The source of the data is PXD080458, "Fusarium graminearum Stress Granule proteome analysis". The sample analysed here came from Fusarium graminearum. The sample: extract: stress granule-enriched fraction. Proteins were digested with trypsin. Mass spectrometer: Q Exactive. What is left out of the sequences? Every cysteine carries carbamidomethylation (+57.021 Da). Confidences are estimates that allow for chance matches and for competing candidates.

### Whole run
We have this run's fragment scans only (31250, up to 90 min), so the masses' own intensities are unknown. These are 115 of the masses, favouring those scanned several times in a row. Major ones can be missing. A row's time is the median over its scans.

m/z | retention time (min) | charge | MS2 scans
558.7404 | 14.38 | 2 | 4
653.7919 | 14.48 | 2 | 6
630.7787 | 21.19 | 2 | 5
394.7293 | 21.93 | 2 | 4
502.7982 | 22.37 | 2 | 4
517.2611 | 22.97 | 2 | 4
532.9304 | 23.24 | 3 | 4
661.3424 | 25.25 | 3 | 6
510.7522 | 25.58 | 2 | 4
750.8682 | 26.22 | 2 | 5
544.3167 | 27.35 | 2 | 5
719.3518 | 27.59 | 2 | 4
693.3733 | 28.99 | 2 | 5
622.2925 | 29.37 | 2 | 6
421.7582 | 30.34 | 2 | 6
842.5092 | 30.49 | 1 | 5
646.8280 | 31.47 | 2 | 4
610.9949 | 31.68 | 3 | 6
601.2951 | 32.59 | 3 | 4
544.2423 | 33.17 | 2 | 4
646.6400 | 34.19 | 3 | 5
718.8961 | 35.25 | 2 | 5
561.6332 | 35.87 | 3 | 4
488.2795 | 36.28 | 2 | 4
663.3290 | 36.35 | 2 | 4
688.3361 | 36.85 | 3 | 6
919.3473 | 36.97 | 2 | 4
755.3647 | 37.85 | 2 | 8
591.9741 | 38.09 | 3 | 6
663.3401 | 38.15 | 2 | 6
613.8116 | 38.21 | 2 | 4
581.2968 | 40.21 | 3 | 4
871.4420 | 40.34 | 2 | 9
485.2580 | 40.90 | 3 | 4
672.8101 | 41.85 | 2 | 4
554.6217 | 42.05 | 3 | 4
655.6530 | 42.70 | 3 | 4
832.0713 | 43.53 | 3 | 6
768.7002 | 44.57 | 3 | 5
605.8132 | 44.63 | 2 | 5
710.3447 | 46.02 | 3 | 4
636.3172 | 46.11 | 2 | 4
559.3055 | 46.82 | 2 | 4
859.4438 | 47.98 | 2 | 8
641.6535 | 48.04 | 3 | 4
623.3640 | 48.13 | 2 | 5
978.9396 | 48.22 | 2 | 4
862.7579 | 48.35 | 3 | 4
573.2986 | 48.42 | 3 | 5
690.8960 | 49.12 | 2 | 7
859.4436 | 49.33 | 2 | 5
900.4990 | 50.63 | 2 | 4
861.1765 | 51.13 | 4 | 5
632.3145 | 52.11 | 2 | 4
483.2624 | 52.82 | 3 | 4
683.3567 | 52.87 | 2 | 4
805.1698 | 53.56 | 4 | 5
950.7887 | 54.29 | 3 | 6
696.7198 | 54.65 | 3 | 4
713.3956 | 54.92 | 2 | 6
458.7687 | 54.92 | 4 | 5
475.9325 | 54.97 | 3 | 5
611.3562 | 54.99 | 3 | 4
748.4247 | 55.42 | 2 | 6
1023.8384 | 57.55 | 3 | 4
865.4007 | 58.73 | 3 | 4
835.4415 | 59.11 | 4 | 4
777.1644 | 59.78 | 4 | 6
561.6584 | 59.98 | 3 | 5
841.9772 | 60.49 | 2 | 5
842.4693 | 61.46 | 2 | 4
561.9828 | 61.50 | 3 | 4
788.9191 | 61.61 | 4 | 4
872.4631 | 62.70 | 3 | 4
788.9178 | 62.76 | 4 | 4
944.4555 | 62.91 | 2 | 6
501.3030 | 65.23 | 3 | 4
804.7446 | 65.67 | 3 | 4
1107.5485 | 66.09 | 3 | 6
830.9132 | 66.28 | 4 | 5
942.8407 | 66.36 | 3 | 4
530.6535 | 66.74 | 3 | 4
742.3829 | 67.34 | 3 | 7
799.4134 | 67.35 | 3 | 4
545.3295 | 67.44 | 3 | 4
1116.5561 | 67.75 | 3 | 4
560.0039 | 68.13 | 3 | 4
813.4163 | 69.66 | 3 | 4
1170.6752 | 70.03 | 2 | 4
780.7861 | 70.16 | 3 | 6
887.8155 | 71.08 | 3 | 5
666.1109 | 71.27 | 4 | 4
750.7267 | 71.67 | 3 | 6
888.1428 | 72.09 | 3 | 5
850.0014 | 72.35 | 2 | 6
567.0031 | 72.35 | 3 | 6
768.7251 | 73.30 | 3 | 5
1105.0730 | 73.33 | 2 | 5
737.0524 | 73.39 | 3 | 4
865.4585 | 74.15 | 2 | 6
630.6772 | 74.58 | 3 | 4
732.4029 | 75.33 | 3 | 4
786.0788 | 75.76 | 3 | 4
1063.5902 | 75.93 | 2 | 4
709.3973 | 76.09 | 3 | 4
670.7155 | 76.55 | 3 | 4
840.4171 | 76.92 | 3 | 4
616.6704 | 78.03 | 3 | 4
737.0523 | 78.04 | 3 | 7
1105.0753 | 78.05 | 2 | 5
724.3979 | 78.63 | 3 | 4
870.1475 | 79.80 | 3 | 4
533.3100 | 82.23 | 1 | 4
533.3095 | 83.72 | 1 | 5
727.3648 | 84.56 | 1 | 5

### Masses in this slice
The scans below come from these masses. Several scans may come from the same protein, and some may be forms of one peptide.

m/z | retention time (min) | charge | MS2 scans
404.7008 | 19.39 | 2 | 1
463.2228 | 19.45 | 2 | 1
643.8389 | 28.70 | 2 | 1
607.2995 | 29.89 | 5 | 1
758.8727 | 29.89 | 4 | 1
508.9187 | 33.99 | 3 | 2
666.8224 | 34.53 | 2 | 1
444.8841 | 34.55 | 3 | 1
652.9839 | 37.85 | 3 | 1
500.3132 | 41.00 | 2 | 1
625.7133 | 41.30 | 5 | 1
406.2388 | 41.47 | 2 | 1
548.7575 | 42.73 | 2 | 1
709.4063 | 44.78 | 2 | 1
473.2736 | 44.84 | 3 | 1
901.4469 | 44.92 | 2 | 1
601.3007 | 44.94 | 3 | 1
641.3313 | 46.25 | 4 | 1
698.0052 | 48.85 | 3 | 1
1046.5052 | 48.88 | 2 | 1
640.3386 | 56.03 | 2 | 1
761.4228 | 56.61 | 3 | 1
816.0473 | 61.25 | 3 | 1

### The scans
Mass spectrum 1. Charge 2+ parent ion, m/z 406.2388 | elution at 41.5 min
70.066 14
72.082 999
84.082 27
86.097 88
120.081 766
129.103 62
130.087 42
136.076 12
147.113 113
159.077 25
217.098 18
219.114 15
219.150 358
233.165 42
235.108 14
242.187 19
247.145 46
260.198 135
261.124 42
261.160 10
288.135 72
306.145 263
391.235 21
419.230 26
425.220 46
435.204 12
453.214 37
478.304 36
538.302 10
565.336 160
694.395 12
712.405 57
Rank 1: VFSAFIK, very strong
Matched peaks: 72.082 is V immonium; 84.082 is K-NH3 immonium; 86.097 is L/I immonium; 120.081 is F immonium; 129.103 is y1-H2O; 130.087 is y1-NH3; 147.113 is y1; 159.077 is int. SA; 217.098 is int. FS-H2O; 219.114 is int. AF; 219.150 is a2; 233.165 is int. FI-CO; 235.108 is int. FS; 242.187 is y2-H2O; 247.145 is b2; 260.198 is y2; 261.160 is int. FI; 288.135 is int. FSA-H2O; 306.145 is int. FSA; 419.230 is int. SAFI; 453.214 is int. FSAF; 478.304 is y4; 565.336 is y5; 694.395 is y6-H2O; 712.405 is y6

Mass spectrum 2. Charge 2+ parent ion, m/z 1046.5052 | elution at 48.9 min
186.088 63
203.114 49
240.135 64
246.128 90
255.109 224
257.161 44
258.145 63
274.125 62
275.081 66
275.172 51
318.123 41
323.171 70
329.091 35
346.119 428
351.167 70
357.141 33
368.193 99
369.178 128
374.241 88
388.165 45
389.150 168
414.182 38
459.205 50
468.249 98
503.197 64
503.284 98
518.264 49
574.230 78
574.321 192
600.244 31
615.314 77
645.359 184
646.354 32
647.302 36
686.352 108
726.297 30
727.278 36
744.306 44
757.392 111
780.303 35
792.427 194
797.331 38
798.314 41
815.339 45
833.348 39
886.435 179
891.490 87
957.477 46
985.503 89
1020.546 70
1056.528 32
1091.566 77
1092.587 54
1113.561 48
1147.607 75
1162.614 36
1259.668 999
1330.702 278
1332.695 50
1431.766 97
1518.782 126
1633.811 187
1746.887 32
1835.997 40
Rank 1: ANCIDSTAPAAEVFAAEVQK, very strong
Matched peaks: 186.088 is b2; 240.135 is int. APA; 246.128 is int. CI-CO; 257.161 is y2-H2O; 258.145 is y2-NH3; 274.125 is int. CI; 275.081 is int. NC; 275.172 is y2; 318.123 is a3; 329.091 is b3-NH3; 346.119 is b3; 369.178 is int. PAAE; 374.241 is y3; 388.165 is int. NCI; 389.150 is int. CID; 459.205 is b4; 468.249 is int. PAAEV; 503.197 is int. NCID; 503.284 is y4; 574.230 is b5; 574.321 is y5; 615.314 is int. PAAEVF; 645.359 is y6; 744.306 is b7-H2O; 792.427 is y7; 815.339 is b8-H2O; 833.348 is b8; 891.490 is y8; 1020.546 is y9; 1091.566 is y10; 1162.614 is y11; 1259.668 is y12; 1330.702 is y13; 1518.782 is y15; 1633.811 is y16; 1746.887 is y17

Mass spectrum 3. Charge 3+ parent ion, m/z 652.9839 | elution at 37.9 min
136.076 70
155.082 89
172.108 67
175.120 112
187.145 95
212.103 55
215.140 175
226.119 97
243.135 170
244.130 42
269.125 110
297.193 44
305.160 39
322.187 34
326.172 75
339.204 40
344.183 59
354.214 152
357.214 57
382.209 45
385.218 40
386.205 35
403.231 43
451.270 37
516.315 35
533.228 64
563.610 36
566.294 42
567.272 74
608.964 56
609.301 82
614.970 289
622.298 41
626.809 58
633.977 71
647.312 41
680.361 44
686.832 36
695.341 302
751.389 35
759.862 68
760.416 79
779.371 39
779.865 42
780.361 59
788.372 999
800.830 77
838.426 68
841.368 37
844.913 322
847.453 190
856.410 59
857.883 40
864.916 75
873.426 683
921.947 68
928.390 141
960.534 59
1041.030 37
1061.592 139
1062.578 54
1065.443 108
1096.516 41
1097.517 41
Rank 1: GGPGLGEHREESALNMFR, very strong
Matched peaks: 155.082 is int. GP; 175.120 is y1; 212.103 is b3; 269.125 is b4; 305.160 is y2-NH3; 322.187 is y2; 354.214 is a5; 382.209 is b5; 386.205 is int. SALN; 567.272 is y4; 614.970 is y16+++; 626.809 is y10++; 633.977 is y17+++; 647.312 is precursor-NH3+++; 680.361 is y5; 686.832 is b14-H2O++; 695.341 is y11++; 751.389 is y6; 759.862 is y12++; 779.371 is y13-H2O++; 779.865 is y13-NH3++; 780.361 is y13-NH3++ M+1; 788.372 is y13++; 838.426 is y7; 844.913 is y14++; 864.916 is y15-NH3++; 873.426 is y15++; 921.947 is y16++; 1096.516 is y9; 1097.517 is y9 M+1
Looks chimeric with: DKIWDAYHSCDDLYR, 3+, precursor 652.96. Ions: 244.130 is b2; 357.214 is b3; 451.270 is y3; 566.294 is y4; 928.390 is y7; 1065.443 is y8

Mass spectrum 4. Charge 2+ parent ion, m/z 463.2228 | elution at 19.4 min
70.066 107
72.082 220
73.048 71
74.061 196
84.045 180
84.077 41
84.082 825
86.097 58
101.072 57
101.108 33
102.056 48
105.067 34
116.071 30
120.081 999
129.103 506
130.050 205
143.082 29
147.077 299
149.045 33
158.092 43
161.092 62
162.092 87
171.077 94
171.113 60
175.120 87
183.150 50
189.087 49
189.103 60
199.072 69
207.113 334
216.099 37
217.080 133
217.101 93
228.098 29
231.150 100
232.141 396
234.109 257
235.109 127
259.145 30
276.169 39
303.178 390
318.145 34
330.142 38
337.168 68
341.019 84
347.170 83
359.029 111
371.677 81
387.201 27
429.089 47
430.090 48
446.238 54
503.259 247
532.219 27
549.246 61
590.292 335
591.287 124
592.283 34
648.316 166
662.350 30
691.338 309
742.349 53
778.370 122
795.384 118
Rank 1: FSTSGVDGR, very strong
Matched peaks: 72.082 is V immonium; 74.061 is T immonium; 120.081 is F immonium; 158.092 is y1-NH3; 161.092 is int. ST-CO; 171.077 is int. ST-H2O; 175.120 is y1; 189.087 is int. ST; 207.113 is a2; 232.141 is y2; 235.109 is b2; 318.145 is b3-H2O; 330.142 is y3-NH3; 337.168 is y7-H2O++; 347.170 is y3; 446.238 is y4; 503.259 is y5; 590.292 is y6; 691.338 is y7; 778.370 is y8

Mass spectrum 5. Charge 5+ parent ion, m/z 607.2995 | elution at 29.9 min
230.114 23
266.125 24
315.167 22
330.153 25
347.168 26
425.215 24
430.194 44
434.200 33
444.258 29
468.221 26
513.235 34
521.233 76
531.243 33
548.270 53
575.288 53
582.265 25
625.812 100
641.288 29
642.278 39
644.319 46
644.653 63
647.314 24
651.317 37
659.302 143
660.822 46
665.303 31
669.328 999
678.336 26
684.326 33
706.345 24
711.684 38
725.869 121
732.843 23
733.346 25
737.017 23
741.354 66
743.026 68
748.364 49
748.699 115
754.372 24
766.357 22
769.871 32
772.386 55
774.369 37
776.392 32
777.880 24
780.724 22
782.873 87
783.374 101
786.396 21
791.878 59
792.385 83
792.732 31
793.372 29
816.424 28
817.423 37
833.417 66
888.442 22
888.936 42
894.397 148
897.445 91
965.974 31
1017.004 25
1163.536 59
Rank 1: AKDDTQLQTTHQNTISTVRPFESSGDR, very strong
Matched peaks: 230.114 is int. TQ; 266.125 is b5++; 315.167 is b3; 330.153 is b6++; 347.168 is y3; 430.194 is b4; 434.200 is y4; 444.258 is int. STVR; 468.221 is int. QTTH; 513.235 is b5-H2O; 521.233 is y5; 531.243 is b5; 575.288 is y10++; 625.812 is y11++; 641.288 is b6-H2O; 642.278 is b6-NH3; 644.319 is y17+++; 644.653 is y17+++ M+1; 659.302 is b6; 669.328 is y12++; 711.684 is y19+++; 725.869 is y13++; 732.843 is b13-NH3++; 733.346 is b13-NH3++ M+1; 741.354 is b13++; 754.372 is y20+++; 772.386 is b7; 776.392 is y14++; 782.873 is b14-H2O++; 783.374 is b14-H2O++ M+1; 791.878 is b14++; 792.385 is b14++ M+1; 833.417 is y15++; 888.442 is y16-H2O++; 888.936 is y16-NH3++; 894.397 is y8; 897.445 is y16++; 965.974 is y17++

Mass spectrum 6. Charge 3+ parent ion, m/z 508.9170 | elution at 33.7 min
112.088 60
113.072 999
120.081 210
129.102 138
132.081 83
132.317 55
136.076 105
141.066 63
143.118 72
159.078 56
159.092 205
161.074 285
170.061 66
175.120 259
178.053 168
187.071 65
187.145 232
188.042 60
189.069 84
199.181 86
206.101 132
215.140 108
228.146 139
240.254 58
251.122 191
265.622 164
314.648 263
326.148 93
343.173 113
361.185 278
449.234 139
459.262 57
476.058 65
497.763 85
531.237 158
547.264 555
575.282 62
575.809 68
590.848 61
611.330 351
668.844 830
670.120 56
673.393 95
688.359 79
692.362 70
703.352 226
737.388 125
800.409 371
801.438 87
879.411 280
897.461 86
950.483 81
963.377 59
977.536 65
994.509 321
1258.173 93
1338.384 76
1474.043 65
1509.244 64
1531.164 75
Rank 1: GMDARPPPGVWGER, very strong
Matched peaks: 112.088 is R-NH3 immonium; 159.078 is int. DA-CO; 159.092 is W immonium; 161.074 is a2; 175.120 is y1; 187.071 is int. DA; 189.069 is b2; 228.146 is int. AR; 265.622 is y4-NH3++; 314.648 is b6++; 343.173 is y3-H2O; 361.185 is y3; 449.234 is y8++; 497.763 is y9++; 531.237 is b5; 547.264 is y4; 575.809 is y10++; 611.330 is y11++; 668.844 is y12++; 703.352 is y6; 800.409 is y7; 879.411 is b9; 897.461 is y8; 994.509 is y9

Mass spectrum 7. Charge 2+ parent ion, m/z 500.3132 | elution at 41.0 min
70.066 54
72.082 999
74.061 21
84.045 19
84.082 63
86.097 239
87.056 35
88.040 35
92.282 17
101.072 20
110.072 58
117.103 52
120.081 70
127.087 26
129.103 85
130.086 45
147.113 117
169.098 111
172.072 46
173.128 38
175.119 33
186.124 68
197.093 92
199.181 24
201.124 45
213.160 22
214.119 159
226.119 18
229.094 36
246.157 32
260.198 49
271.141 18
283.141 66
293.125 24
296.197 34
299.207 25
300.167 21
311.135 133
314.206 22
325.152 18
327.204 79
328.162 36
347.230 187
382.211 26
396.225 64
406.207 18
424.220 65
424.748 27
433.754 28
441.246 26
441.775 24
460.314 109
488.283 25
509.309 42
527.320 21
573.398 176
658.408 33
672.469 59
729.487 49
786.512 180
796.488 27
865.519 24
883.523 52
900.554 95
Rank 1: VNGGVLISIK, very strong
Matched peaks: 72.082 is V immonium; 84.082 is K-NH3 immonium; 86.097 is L/I immonium; 87.056 is N immonium; 129.103 is y1-H2O; 130.086 is y1-NH3; 147.113 is y1; 172.072 is int. NG; 173.128 is int. IS-CO; 186.124 is a2; 197.093 is b2-NH3; 201.124 is int. IS; 213.160 is int. VL; 214.119 is b2; 229.094 is int. NGG; 260.198 is y2; 271.141 is b3; 296.197 is int. LIS-H2O; 300.167 is a4; 311.135 is b4-NH3; 314.206 is int. LIS; 327.204 is int. GGVL; 328.162 is b4; 347.230 is y3; 441.775 is y9-H2O++; 460.314 is y4; 573.398 is y5; 672.469 is y6; 729.487 is y7; 786.512 is y8; 883.523 is y9-NH3; 900.554 is y9

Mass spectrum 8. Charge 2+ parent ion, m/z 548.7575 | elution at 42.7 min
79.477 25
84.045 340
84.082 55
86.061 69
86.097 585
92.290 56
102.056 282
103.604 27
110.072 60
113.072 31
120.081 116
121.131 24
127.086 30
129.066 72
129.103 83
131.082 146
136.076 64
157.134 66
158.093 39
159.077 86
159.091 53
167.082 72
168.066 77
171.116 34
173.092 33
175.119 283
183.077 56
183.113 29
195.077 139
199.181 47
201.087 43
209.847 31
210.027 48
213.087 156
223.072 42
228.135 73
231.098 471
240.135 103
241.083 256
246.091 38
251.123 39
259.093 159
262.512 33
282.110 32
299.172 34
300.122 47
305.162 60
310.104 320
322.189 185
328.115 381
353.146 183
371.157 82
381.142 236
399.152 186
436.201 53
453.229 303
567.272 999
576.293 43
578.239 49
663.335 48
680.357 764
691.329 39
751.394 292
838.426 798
Relative to scan 3, the neutral mass is about 860.43 Da lighter. Shared peaks include that scan's y1, y2, y4, y5, y6 and y7.
Rank 1: EESALNMFR, very strong
Matched peaks: 84.045 is E-H2O immonium; 86.097 is L/I immonium; 102.056 is a1; 120.081 is F immonium; 131.082 is int. SA-CO; 158.093 is y1-NH3; 159.077 is int. SA; 175.119 is y1; 228.135 is int. LN; 231.098 is a2; 241.083 is b2-H2O; 246.091 is int. NM; 259.093 is b2; 299.172 is int. ALN; 305.162 is y2-NH3; 322.189 is y2; 328.115 is b3-H2O; 399.152 is b4-H2O; 436.201 is y3-NH3; 453.229 is y3; 567.272 is y4; 663.335 is y5-NH3; 680.357 is y5; 751.394 is y6; 838.426 is y7

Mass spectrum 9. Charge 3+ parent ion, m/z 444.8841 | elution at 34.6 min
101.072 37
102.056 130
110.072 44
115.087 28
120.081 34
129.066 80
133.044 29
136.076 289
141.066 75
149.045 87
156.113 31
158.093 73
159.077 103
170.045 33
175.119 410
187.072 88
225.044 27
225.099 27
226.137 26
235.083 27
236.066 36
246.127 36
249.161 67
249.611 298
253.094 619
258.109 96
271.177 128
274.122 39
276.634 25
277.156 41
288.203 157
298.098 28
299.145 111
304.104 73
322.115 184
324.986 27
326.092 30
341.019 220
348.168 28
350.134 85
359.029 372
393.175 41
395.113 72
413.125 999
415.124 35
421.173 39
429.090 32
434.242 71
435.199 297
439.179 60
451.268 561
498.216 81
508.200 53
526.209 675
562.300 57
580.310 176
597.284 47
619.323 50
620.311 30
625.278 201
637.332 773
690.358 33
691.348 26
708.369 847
Rank 1: DHCLVAGEYLR, very strong
Matched peaks: 101.072 is int. AG-CO; 102.056 is E immonium; 110.072 is H immonium; 129.066 is int. AG; 133.044 is C(cam) immonium; 136.076 is Y immonium; 158.093 is y1-NH3; 159.077 is int. GE-CO; 175.119 is y1; 187.072 is int. GE; 225.099 is a2; 226.137 is y3++; 235.083 is b2-H2O; 246.127 is int. CL-CO; 249.161 is int. YL-CO; 253.094 is b2; 258.109 is int. AGE; 271.177 is y2-NH3; 274.122 is int. CL; 277.156 is int. YL; 288.203 is y2; 298.098 is int. HC; 350.134 is int. GEY; 395.113 is b3-H2O; 413.125 is b3; 421.173 is int. AGEY; 434.242 is y3-NH3; 451.268 is y3; 498.216 is a4; 508.200 is b4-H2O; 526.209 is b4; 562.300 is y4-H2O; 580.310 is y4; 597.284 is a5; 619.323 is y5-H2O; 620.311 is y5-NH3; 625.278 is b5; 637.332 is y5; 690.358 is y6-H2O; 691.348 is y6-NH3; 708.369 is y6

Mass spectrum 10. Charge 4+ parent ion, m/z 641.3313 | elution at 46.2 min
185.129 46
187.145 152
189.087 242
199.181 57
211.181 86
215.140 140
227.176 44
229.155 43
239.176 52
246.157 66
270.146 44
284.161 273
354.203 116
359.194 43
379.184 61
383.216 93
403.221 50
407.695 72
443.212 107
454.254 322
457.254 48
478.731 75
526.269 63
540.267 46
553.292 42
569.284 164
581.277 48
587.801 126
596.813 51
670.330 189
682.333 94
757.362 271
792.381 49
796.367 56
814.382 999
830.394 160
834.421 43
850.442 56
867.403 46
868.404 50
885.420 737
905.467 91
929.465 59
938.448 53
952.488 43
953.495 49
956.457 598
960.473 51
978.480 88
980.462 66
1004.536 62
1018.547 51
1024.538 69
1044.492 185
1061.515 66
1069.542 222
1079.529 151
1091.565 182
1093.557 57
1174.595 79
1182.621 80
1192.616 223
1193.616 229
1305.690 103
Rank 1: STITSVAWHPNSVLLAAGSTDAHAR, very strong
Matched peaks: 185.129 is int. LA; 187.145 is int. TI-CO; 189.087 is b2; 199.181 is int. LL-CO; 215.140 is int. TI; 227.176 is int. LL; 246.157 is y2; 284.161 is b3-H2O; 359.194 is int. TSVA; 379.184 is y7++; 383.216 is y3; 403.221 is b4; 407.695 is y8++; 443.212 is y9++; 454.254 is y4; 478.731 is y10++; 526.269 is y11-H2O++; 569.284 is y5; 670.330 is y6; 682.333 is b13-NH3++; 757.362 is y7; 796.367 is y8-H2O; 814.382 is y8; 867.403 is y9-H2O; 868.404 is y9-H2O M+1; 885.420 is y9; 938.448 is y10-H2O; 956.457 is y10; 1069.542 is y11; 1182.621 is y12

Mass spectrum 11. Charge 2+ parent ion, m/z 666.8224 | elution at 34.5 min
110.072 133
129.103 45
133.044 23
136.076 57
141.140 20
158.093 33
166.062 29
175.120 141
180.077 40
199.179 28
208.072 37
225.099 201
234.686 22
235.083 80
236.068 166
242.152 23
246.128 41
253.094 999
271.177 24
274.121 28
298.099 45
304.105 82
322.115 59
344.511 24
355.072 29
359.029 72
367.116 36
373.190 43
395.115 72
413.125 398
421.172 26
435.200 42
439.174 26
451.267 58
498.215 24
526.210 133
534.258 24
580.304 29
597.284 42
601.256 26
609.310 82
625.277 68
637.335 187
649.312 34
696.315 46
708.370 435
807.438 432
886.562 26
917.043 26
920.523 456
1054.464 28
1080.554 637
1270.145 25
Same neutral mass as scan 9, in a different charge state and at about the same time. Recurring here: scan 9's b2, b3, b4, b5, y1, y3, y5 and y6.
Rank 1: DHCLVAGEYLR, very strong
Matched peaks: 110.072 is H immonium; 133.044 is C(cam) immonium; 136.076 is Y immonium; 158.093 is y1-NH3; 175.120 is y1; 225.099 is a2; 235.083 is b2-H2O; 246.128 is int. CL-CO; 253.094 is b2; 271.177 is y2-NH3; 274.121 is int. CL; 298.099 is int. HC; 373.190 is int. CLV; 395.115 is b3-H2O; 413.125 is b3; 421.172 is int. AGEY; 451.267 is y3; 498.215 is a4; 526.210 is b4; 597.284 is a5; 609.310 is y10++; 625.277 is b5; 637.335 is y5; 696.315 is b6; 708.370 is y6; 807.438 is y7; 920.523 is y8; 1080.554 is y9

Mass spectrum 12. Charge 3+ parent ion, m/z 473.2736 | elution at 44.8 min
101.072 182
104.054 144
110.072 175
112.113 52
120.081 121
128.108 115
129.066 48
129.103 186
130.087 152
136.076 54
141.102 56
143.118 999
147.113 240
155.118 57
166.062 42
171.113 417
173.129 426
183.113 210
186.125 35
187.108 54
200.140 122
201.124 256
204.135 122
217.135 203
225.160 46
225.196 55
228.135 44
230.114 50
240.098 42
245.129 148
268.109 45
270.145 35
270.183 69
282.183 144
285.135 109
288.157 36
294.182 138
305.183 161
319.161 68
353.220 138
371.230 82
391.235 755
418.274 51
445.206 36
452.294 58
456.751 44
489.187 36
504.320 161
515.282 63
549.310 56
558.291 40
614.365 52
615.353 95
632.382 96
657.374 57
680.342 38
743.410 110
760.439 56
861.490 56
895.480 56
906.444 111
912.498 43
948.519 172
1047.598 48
Rank 1: AVVTVSTQQLPFK, very strong
Matched peaks: 101.072 is Q immonium; 120.081 is F immonium; 129.103 is y1-H2O; 130.087 is y1-NH3; 143.118 is a2; 147.113 is y1; 171.113 is b2; 173.129 is int. VT-CO; 183.113 is int. VT-H2O; 187.108 is int. VS; 201.124 is int. VT; 217.135 is int. PF-CO; 230.114 is int. TQ; 245.129 is int. PF; 270.145 is int. TVS-H2O; 270.183 is b3; 288.157 is int. TVS; 294.182 is y2; 353.220 is b4-H2O; 371.230 is b4; 391.235 is y3; 445.206 is int. STQQ; 452.294 is b5-H2O; 504.320 is y4; 615.353 is y5-NH3; 632.382 is y5; 743.410 is y6-NH3; 760.439 is y6; 861.490 is y7; 948.519 is y8

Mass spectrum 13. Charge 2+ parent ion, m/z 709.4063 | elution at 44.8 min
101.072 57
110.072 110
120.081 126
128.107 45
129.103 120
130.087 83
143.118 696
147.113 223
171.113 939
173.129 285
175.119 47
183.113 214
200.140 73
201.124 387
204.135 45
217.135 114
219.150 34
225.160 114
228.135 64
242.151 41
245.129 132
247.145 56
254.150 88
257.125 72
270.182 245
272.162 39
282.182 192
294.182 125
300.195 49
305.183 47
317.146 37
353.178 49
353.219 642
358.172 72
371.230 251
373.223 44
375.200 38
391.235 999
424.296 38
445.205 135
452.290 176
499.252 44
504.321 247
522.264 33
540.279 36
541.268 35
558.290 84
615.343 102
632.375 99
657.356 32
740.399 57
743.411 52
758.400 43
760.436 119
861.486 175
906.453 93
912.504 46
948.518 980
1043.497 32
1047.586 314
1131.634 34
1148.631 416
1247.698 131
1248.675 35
The same neutral mass as scan 12, in a different charge state and at about the same time. Shared peaks include that scan's y1, y2, y3, y4, y5, y6, y7 and y8.
Rank 1: AVVTVSTQQLPFK, very strong
Matched peaks: 101.072 is Q immonium; 120.081 is F immonium; 129.103 is y1-H2O; 130.087 is y1-NH3; 143.118 is a2; 147.113 is y1; 171.113 is b2; 173.129 is int. VT-CO; 183.113 is int. VT-H2O; 201.124 is int. VT; 217.135 is int. PF-CO; 242.151 is int. QL; 245.129 is int. PF; 257.125 is int. QQ; 270.182 is b3; 282.182 is int. VVT-H2O; 294.182 is y2; 300.195 is int. VVT; 317.146 is int. STQ; 353.219 is b4-H2O; 358.172 is int. TQQ; 371.230 is b4; 373.223 is y3-H2O; 391.235 is y3; 445.205 is int. STQQ; 452.290 is b5-H2O; 504.321 is y4; 632.375 is y5; 743.411 is y6-NH3; 760.436 is y6; 861.486 is y7; 948.518 is y8; 1047.586 is y9; 1148.631 is y10; 1247.698 is y11

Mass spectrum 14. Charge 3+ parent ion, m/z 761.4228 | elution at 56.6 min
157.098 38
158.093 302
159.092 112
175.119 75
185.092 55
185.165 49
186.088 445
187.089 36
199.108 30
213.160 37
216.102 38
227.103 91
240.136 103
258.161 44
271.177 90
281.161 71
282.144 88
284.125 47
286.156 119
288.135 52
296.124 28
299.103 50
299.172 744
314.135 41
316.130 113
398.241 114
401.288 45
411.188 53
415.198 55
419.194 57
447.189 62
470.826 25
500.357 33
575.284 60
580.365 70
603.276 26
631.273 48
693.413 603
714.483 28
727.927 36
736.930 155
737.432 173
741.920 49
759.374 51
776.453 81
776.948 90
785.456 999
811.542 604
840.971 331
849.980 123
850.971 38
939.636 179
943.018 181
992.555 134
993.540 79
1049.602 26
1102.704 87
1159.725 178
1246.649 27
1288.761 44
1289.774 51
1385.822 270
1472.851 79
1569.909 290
Rank 1: NAIVWEPSPEGYKPTLVLLR, very strong
Matched peaks: 157.098 is int. PS-CO; 158.093 is a2; 159.092 is W immonium; 175.119 is y1; 185.092 is int. PS; 185.165 is int. IV-CO; 186.088 is b2; 199.108 is int. PT; 213.160 is int. IV; 227.103 is int. EP; 258.161 is int. VW-CO; 271.177 is a3; 281.161 is b3-H2O; 282.144 is b3-NH3; 284.125 is int. PEG; 286.156 is int. VW; 288.135 is int. WE-CO; 296.124 is int. EPS-H2O; 299.172 is b3; 314.135 is int. EPS; 316.130 is int. WE; 398.241 is b4; 401.288 is y3; 411.188 is int. EPSP; 415.198 is int. VWE; 447.189 is int. PEGY; 500.357 is y4; 575.284 is int. PEGYK; 580.365 is y10++; 631.273 is int. PSPEGY; 693.413 is y12++; 714.483 is y6; 727.927 is y13-H2O++; 736.930 is y13++; 737.432 is y13++ M+1; 776.453 is y14-H2O++; 776.948 is y14-NH3++; 785.456 is y14++; 811.542 is y7; 840.971 is y15-H2O++; 849.980 is y15++; 939.636 is y8; 943.018 is y16++; 992.555 is y17++; 1102.704 is y9; 1159.725 is y10; 1288.761 is y11; 1289.774 is y11 M+1; 1385.822 is y12; 1472.851 is y13; 1569.909 is y14

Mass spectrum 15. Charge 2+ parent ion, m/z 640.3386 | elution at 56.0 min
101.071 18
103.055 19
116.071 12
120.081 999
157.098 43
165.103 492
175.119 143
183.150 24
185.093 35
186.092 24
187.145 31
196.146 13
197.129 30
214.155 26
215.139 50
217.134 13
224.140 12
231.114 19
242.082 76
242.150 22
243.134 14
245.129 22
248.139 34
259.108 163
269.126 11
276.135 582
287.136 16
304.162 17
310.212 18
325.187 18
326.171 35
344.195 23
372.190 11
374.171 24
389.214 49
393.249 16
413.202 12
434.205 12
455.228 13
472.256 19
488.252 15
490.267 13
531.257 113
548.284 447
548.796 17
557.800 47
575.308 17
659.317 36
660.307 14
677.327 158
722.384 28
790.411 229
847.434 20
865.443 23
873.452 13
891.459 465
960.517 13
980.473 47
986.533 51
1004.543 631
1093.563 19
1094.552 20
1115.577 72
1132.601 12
Rank 1: FQLTLEPFER, very strong
Matched peaks: 101.071 is Q immonium; 120.081 is F immonium; 175.119 is y1; 187.145 is int. LT-CO; 197.129 is int. LT-H2O; 214.155 is int. QL-CO; 215.139 is int. LT; 217.134 is int. PF-CO; 242.150 is int. QL; 243.134 is int. LE; 245.129 is int. PF; 248.139 is a2; 259.108 is b2-NH3; 276.135 is b2; 287.136 is y2-NH3; 304.162 is y2; 372.190 is b3-NH3; 374.171 is int. EPF; 434.205 is y3-NH3; 472.256 is b4-H2O; 490.267 is b4; 531.257 is y4-NH3; 548.284 is y4; 557.800 is y9-H2O++; 659.317 is y5-H2O; 677.327 is y5; 790.411 is y6; 873.452 is y7-H2O; 891.459 is y7; 986.533 is y8-H2O; 1004.543 is y8; 1115.577 is y9-NH3; 1132.601 is y9

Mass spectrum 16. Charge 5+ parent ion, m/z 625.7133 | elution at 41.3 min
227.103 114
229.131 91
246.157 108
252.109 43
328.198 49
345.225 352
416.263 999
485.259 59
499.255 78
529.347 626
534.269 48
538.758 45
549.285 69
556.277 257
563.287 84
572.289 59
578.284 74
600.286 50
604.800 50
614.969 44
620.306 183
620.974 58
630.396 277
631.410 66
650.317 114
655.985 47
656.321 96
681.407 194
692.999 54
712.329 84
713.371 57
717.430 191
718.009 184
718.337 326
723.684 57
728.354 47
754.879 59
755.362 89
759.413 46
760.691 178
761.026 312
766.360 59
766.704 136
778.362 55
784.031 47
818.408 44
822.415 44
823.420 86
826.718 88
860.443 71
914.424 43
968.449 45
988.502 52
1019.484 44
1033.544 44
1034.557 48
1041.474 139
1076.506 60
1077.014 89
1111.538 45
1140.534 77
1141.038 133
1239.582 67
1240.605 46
Rank 1: GAPEVHHLFHNPIADHSFSADQSTLAVAR, strong
Matched peaks: 227.103 is int. PE; 229.131 is y2-NH3; 246.157 is y2; 252.109 is int. HN; 328.198 is y3-NH3; 345.225 is y3; 416.263 is y4; 529.347 is y5; 534.269 is int. PIADH; 563.287 is b10++; 600.286 is int. PEVHH; 620.306 is b11++; 630.396 is y6; 713.371 is int. PEVHHL; 717.430 is y7; 728.354 is b7; 760.691 is b21+++; 761.026 is b21+++ M+1; 818.408 is b15++; 823.420 is b8-H2O; 988.502 is b9; 1140.534 is b21++; 1141.038 is b21++ M+1

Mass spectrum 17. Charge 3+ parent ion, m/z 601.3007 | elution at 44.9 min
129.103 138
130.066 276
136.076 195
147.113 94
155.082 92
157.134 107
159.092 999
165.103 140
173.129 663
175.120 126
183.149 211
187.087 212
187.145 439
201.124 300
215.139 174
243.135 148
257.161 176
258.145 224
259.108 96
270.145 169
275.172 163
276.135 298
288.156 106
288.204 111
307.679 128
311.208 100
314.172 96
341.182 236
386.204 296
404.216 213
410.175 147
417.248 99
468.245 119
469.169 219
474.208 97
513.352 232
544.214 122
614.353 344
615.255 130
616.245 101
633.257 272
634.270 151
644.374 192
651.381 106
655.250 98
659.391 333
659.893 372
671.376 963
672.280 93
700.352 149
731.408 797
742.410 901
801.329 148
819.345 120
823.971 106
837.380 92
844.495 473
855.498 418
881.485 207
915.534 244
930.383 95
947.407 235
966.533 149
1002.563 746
Rank 1: FQGGEGGWQLAGPIEQK, very strong
Matched peaks: 129.103 is y1-H2O; 147.113 is y1; 155.082 is int. GP; 159.092 is W immonium; 215.139 is int. IE-CO; 243.135 is int. IE; 257.161 is y2-H2O; 258.145 is y2-NH3; 259.108 is b2-NH3; 275.172 is y2; 276.135 is b2; 307.679 is y5++; 386.204 is y3-H2O; 404.216 is y3; 468.245 is int. PIEQ; 614.353 is y5; 615.255 is b7-H2O; 616.245 is b7-NH3; 633.257 is b7; 671.376 is y6; 742.410 is y7; 801.329 is b8-H2O; 819.345 is b8; 855.498 is y8; 930.383 is b9-NH3; 947.407 is b9; 966.533 is y9-NH3

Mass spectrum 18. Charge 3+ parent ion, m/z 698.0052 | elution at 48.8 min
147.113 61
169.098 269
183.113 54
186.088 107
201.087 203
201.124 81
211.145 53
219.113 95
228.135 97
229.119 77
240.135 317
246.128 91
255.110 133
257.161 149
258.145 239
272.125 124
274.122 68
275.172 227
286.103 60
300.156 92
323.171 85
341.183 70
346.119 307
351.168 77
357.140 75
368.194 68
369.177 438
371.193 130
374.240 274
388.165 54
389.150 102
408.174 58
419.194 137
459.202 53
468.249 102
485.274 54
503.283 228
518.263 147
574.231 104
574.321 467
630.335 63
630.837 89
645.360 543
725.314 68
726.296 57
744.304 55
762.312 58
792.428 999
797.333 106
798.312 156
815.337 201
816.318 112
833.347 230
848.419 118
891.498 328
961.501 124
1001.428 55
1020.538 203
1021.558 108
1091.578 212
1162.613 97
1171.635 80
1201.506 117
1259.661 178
The same neutral mass as scan 2, in a different charge state and at about the same time. The peaks in common include scan 2's y5, y6, y7, y8, y9, y10, y11 and y12.
Rank 1: ANCIDSTAPAAEVFAAEVQK, very strong
Matched peaks: 147.113 is y1; 169.098 is int. AP; 186.088 is b2; 201.087 is int. AE; 201.124 is int. ID-CO; 219.113 is int. FA; 228.135 is int. VQ; 229.119 is int. ID; 240.135 is int. APA; 246.128 is int. CI-CO; 257.161 is y2-H2O; 258.145 is y2-NH3; 272.125 is int. AAE; 274.122 is int. CI; 275.172 is y2; 300.156 is int. AEV; 341.183 is int. TAPA; 346.119 is b3; 369.177 is int. PAAE; 371.193 is int. AAEV; 374.240 is y3; 388.165 is int. NCI; 389.150 is int. CID; 419.194 is int. FAAE; 459.202 is b4; 468.249 is int. PAAEV; 485.274 is y4-H2O; 503.283 is y4; 574.231 is b5; 574.321 is y5; 630.335 is y12++; 630.837 is y12++ M+1; 645.360 is y6; 744.304 is b7-H2O; 762.312 is b7; 792.428 is y7; 815.337 is b8-H2O; 816.318 is b8-NH3; 833.347 is b8; 891.498 is y8; 1001.428 is b10; 1020.538 is y9; 1091.578 is y10; 1162.613 is y11; 1201.506 is b12; 1259.661 is y12

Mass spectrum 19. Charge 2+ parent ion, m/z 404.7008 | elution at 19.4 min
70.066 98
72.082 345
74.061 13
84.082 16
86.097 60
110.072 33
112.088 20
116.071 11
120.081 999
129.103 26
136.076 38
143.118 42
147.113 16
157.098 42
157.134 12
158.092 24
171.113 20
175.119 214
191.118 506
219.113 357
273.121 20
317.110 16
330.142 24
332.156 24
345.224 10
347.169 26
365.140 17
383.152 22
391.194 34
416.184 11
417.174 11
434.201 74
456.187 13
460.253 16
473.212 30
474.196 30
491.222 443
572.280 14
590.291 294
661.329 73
Rank 1: FAVGSGDR, very strong
Matched peaks: 72.082 is V immonium; 112.088 is R-NH3 immonium; 120.081 is F immonium; 129.103 is int. VG-CO; 143.118 is int. AV-CO; 157.098 is int. VG; 158.092 is y1-NH3; 171.113 is int. AV; 175.119 is y1; 191.118 is a2; 219.113 is b2; 273.121 is y2-NH3; 317.110 is int. GSGD; 330.142 is y3-NH3; 347.169 is y3; 417.174 is y4-NH3; 434.201 is y4; 473.212 is y5-H2O; 474.196 is y5-NH3; 491.222 is y5; 572.280 is y6-H2O; 590.291 is y6; 661.329 is y7

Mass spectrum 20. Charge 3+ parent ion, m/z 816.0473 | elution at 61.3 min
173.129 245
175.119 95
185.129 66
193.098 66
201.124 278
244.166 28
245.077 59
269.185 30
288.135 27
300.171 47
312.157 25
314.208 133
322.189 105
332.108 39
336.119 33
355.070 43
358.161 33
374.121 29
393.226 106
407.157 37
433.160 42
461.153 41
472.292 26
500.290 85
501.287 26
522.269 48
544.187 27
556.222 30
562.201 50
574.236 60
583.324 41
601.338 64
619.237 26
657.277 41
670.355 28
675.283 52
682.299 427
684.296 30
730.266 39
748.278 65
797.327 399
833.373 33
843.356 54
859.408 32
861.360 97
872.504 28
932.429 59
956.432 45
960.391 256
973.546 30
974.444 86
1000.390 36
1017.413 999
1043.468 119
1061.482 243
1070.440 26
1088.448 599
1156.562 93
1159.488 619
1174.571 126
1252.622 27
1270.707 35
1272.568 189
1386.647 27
Rank 1: SLIWTSEDEIIAAGYDCEAFR, very strong
Matched peaks: 173.129 is a2; 175.119 is y1; 185.129 is int. IA; 201.124 is b2; 245.077 is int. ED; 288.135 is int. WT; 300.171 is int. IW; 314.208 is b3; 322.189 is y2; 332.108 is int. SED; 336.119 is int. GYD; 358.161 is int. DEI; 374.121 is int. EDE; 393.226 is y3; 407.157 is int. AGYD; 433.160 is int. TSED; 461.153 is int. SEDE; 472.292 is a4; 500.290 is b4; 522.269 is y4; 583.324 is b5-H2O; 601.338 is b5; 670.355 is b6-H2O; 682.299 is y5; 797.327 is y6; 960.391 is y7; 1000.390 is y8-NH3; 1017.413 is y8; 1043.468 is b9-H2O; 1061.482 is b9; 1070.440 is y9-H2O; 1088.448 is y9; 1156.562 is b10-H2O; 1159.488 is y10; 1174.571 is b10; 1272.568 is y11

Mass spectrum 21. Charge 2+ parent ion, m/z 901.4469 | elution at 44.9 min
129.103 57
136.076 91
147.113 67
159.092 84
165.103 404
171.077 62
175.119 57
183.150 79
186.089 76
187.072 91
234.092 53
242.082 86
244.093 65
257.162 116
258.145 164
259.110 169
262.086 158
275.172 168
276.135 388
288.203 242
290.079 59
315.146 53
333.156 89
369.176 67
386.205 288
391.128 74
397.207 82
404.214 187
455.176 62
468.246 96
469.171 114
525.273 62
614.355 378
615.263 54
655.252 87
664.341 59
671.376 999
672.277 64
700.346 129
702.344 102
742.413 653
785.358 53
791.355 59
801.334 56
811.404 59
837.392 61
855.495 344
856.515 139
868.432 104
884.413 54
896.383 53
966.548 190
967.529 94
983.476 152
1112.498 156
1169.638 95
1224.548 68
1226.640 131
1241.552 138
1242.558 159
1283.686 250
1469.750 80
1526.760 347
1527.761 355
Same neutral mass as scan 17, in a different charge state and at about the same time. The peaks in common include that scan's b2, y1, y2, y3, y5, y6, y7 and y8.
Rank 1: FQGGEGGWQLAGPIEQK, very strong
Matched peaks: 129.103 is y1-H2O; 147.113 is y1; 159.092 is W immonium; 186.089 is int. QG; 187.072 is int. GE; 244.093 is int. GGE; 257.162 is y2-H2O; 258.145 is y2-NH3; 259.110 is b2-NH3; 275.172 is y2; 276.135 is b2; 315.146 is b3-H2O; 333.156 is b3; 386.205 is y3-H2O; 397.207 is int. GPIE; 404.214 is y3; 468.246 is int. PIEQ; 614.355 is y5; 615.263 is b7-H2O; 671.376 is y6; 742.413 is y7; 801.334 is b8-H2O; 855.495 is y8; 1169.638 is y10; 1226.640 is y11; 1283.686 is y12; 1469.750 is y14; 1526.760 is y15; 1527.761 is y15 M+1

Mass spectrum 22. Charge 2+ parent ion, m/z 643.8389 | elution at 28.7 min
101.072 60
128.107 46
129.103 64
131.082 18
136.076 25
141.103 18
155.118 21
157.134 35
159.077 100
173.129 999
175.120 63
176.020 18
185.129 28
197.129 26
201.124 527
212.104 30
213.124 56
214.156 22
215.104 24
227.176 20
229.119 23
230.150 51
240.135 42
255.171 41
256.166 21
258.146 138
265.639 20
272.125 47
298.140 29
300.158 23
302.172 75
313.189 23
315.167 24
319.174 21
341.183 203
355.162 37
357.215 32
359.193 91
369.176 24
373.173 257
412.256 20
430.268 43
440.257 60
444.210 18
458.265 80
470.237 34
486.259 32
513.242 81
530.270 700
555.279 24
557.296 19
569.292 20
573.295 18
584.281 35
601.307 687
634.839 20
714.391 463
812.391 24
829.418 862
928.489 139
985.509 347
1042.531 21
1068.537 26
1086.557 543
Rank 1: TVTGVDIAPNSGR, very strong
Matched peaks: 131.082 is int. TG-CO; 157.134 is int. IA-CO; 159.077 is int. TG; 173.129 is a2; 175.120 is y1; 185.129 is int. IA; 201.124 is b2; 212.104 is int. PN; 215.104 is int. VD; 229.119 is int. DI; 240.135 is int. VTG-H2O; 258.146 is int. VTG; 272.125 is int. GVD; 300.158 is int. DIA; 302.172 is b3; 319.174 is y3; 341.183 is b4-H2O; 357.215 is int. VTGV; 359.193 is b4; 373.173 is int. TGVD; 430.268 is a5; 440.257 is b5-H2O; 458.265 is b5; 513.242 is y5-NH3; 530.270 is y5; 555.279 is b6-H2O; 573.295 is b6; 584.281 is y6-NH3; 601.307 is y6; 634.839 is precursor-H2O++; 714.391 is y7; 812.391 is y8-NH3; 829.418 is y8; 928.489 is y9; 985.509 is y10; 1068.537 is y11-H2O; 1086.557 is y11

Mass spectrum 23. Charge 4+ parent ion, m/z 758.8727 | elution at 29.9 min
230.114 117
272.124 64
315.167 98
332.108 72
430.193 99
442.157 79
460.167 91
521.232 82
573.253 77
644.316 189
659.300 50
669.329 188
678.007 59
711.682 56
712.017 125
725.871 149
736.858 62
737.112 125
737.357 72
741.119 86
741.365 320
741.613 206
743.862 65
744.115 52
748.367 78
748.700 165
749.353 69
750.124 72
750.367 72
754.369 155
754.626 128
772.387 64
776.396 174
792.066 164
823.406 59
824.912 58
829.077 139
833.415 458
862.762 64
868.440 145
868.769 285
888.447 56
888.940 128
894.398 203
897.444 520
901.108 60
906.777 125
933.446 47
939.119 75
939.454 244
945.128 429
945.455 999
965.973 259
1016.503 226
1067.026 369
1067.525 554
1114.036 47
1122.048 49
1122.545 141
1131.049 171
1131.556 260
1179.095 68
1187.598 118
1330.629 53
Same neutral mass as scan 5, in a different charge state and at about the same time. Recurring here: scan 5's y13++, y14++, y15++, y16++, y17++, y17+++, y19+++ and y20+++.
Rank 1: AKDDTQLQTTHQNTISTVRPFESSGDR, very strong
Matched peaks: 230.114 is int. TQ; 315.167 is b3; 332.108 is int. DDT; 430.193 is b4; 460.167 is int. DDTQ; 521.232 is y5; 644.316 is y17+++; 659.300 is b6; 669.329 is y12++; 678.007 is y18+++; 711.682 is y19+++; 712.017 is y19+++ M+1; 725.871 is y13++; 741.119 is y26++++; 741.365 is b13++; 754.369 is y20+++; 754.626 is precursor-NH3++++; 772.387 is b7; 776.396 is y14++; 792.066 is y21+++; 824.912 is y15-NH3++; 833.415 is y15++; 868.440 is y23+++; 868.769 is y23+++ M+1; 888.447 is y16-H2O++; 888.940 is y16-NH3++; 894.398 is y8; 897.444 is y16++; 906.777 is y24+++; 933.446 is b17-H2O++; 945.128 is y25+++; 945.455 is y25+++ M+1; 965.973 is y17++; 1016.503 is y18++; 1067.026 is y19++; 1067.525 is y19++ M+1; 1122.048 is y20-H2O++; 1122.545 is y20-NH3++; 1131.049 is y20++; 1131.556 is y10-H2O; 1179.095 is y21-NH3++; 1187.598 is y21++

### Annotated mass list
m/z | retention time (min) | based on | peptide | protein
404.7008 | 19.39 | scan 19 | FAVGSGDR | Actin-related protein 2/3 complex subunit (A0A2H3FIP8)
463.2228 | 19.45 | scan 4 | FSTSGVDGR | Actin-related protein 2/3 complex subunit (A0A2H3FIP8)
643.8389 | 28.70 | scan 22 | TVTGVDIAPNSGR | Actin-related protein 2/3 complex subunit (A0A2H3FIP8)
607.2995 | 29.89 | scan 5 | AKDDTQLQTTHQNTISTVRPFESSGDR | Actin-related protein 2/3 complex subunit (A0A2H3FIP8)
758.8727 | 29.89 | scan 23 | AKDDTQLQTTHQNTISTVRPFESSGDR | Actin-related protein 2/3 complex subunit (A0A2H3FIP8)
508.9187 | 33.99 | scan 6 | GMDARPPPGVWGER | Actin-related protein 2/3 complex subunit (A0A2H3FIP8)
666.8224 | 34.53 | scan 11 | DHCLVAGEYLR | rRNA 2'-O-methyltransferase fibrillarin (A0A2H3HP16)
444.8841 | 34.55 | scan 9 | DHCLVAGEYLR | rRNA 2'-O-methyltransferase fibrillarin (A0A2H3HP16)
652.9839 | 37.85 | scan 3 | GGPGLGEHREESALNMFR | Actin-related protein 2/3 complex subunit (A0A2H3FIP8)
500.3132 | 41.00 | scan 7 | VNGGVLISIK | rRNA 2'-O-methyltransferase fibrillarin (A0A2H3HP16)
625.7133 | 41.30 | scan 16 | GAPEVHHLFHNPIADHSFSADQSTLAVAR | Actin-related protein 2/3 complex subunit (A0A2H3FIP8)
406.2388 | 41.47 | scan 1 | VFSAFIK | Actin-related protein 2/3 complex subunit (A0A2H3FIP8)
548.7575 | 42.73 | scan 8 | EESALNMFR | Actin-related protein 2/3 complex subunit (A0A2H3FIP8)
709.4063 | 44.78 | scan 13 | AVVTVSTQQLPFK | Actin-related protein 2/3 complex subunit (A0A2H3FIP8)
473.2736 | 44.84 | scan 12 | AVVTVSTQQLPFK | Actin-related protein 2/3 complex subunit (A0A2H3FIP8)
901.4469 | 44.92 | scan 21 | FQGGEGGWQLAGPIEQK | Actin-related protein 2/3 complex subunit (A0A2H3FIP8)
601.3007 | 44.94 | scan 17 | FQGGEGGWQLAGPIEQK | Actin-related protein 2/3 complex subunit (A0A2H3FIP8)
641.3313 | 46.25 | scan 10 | STITSVAWHPNSVLLAAGSTDAHAR | Actin-related protein 2/3 complex subunit (A0A2H3FIP8)
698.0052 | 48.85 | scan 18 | ANCIDSTAPAAEVFAAEVQK | rRNA 2'-O-methyltransferase fibrillarin (A0A2H3HP16)
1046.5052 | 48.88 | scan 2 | ANCIDSTAPAAEVFAAEVQK | rRNA 2'-O-methyltransferase fibrillarin (A0A2H3HP16)
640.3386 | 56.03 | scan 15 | FQLTLEPFER | rRNA 2'-O-methyltransferase fibrillarin (A0A2H3HP16)
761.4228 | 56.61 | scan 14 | NAIVWEPSPEGYKPTLVLLR | Actin-related protein 2/3 complex subunit (A0A2H3FIP8)
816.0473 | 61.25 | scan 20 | SLIWTSEDEIIAAGYDCEAFR | Actin-related protein 2/3 complex subunit (A0A2H3FIP8)

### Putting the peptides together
- Scans 1, 3, 4, 5, 6, 8, 10, 12, 13, 14, 16, 17, 19, 20, 21, 22 and 23: 14 peptides of Actin-related protein 2/3 complex subunit (FUG_LOCUS145435, A0A2H3FIP8, Gibberella zeae). These scans cover residues 2-30, 56-68, 77-96, 113-120, 145-190, 243-311, 319-345 and 349-357 of its 363 residues.
- Scans 2, 7, 9, 11, 15 and 18: 4 peptides of rRNA 2'-O-methyltransferase fibrillarin (FUG_LOCUS512013, A0A2H3HP16, Gibberella zeae). These scans cover residues 262-291 and 301-321 of its 324 residues.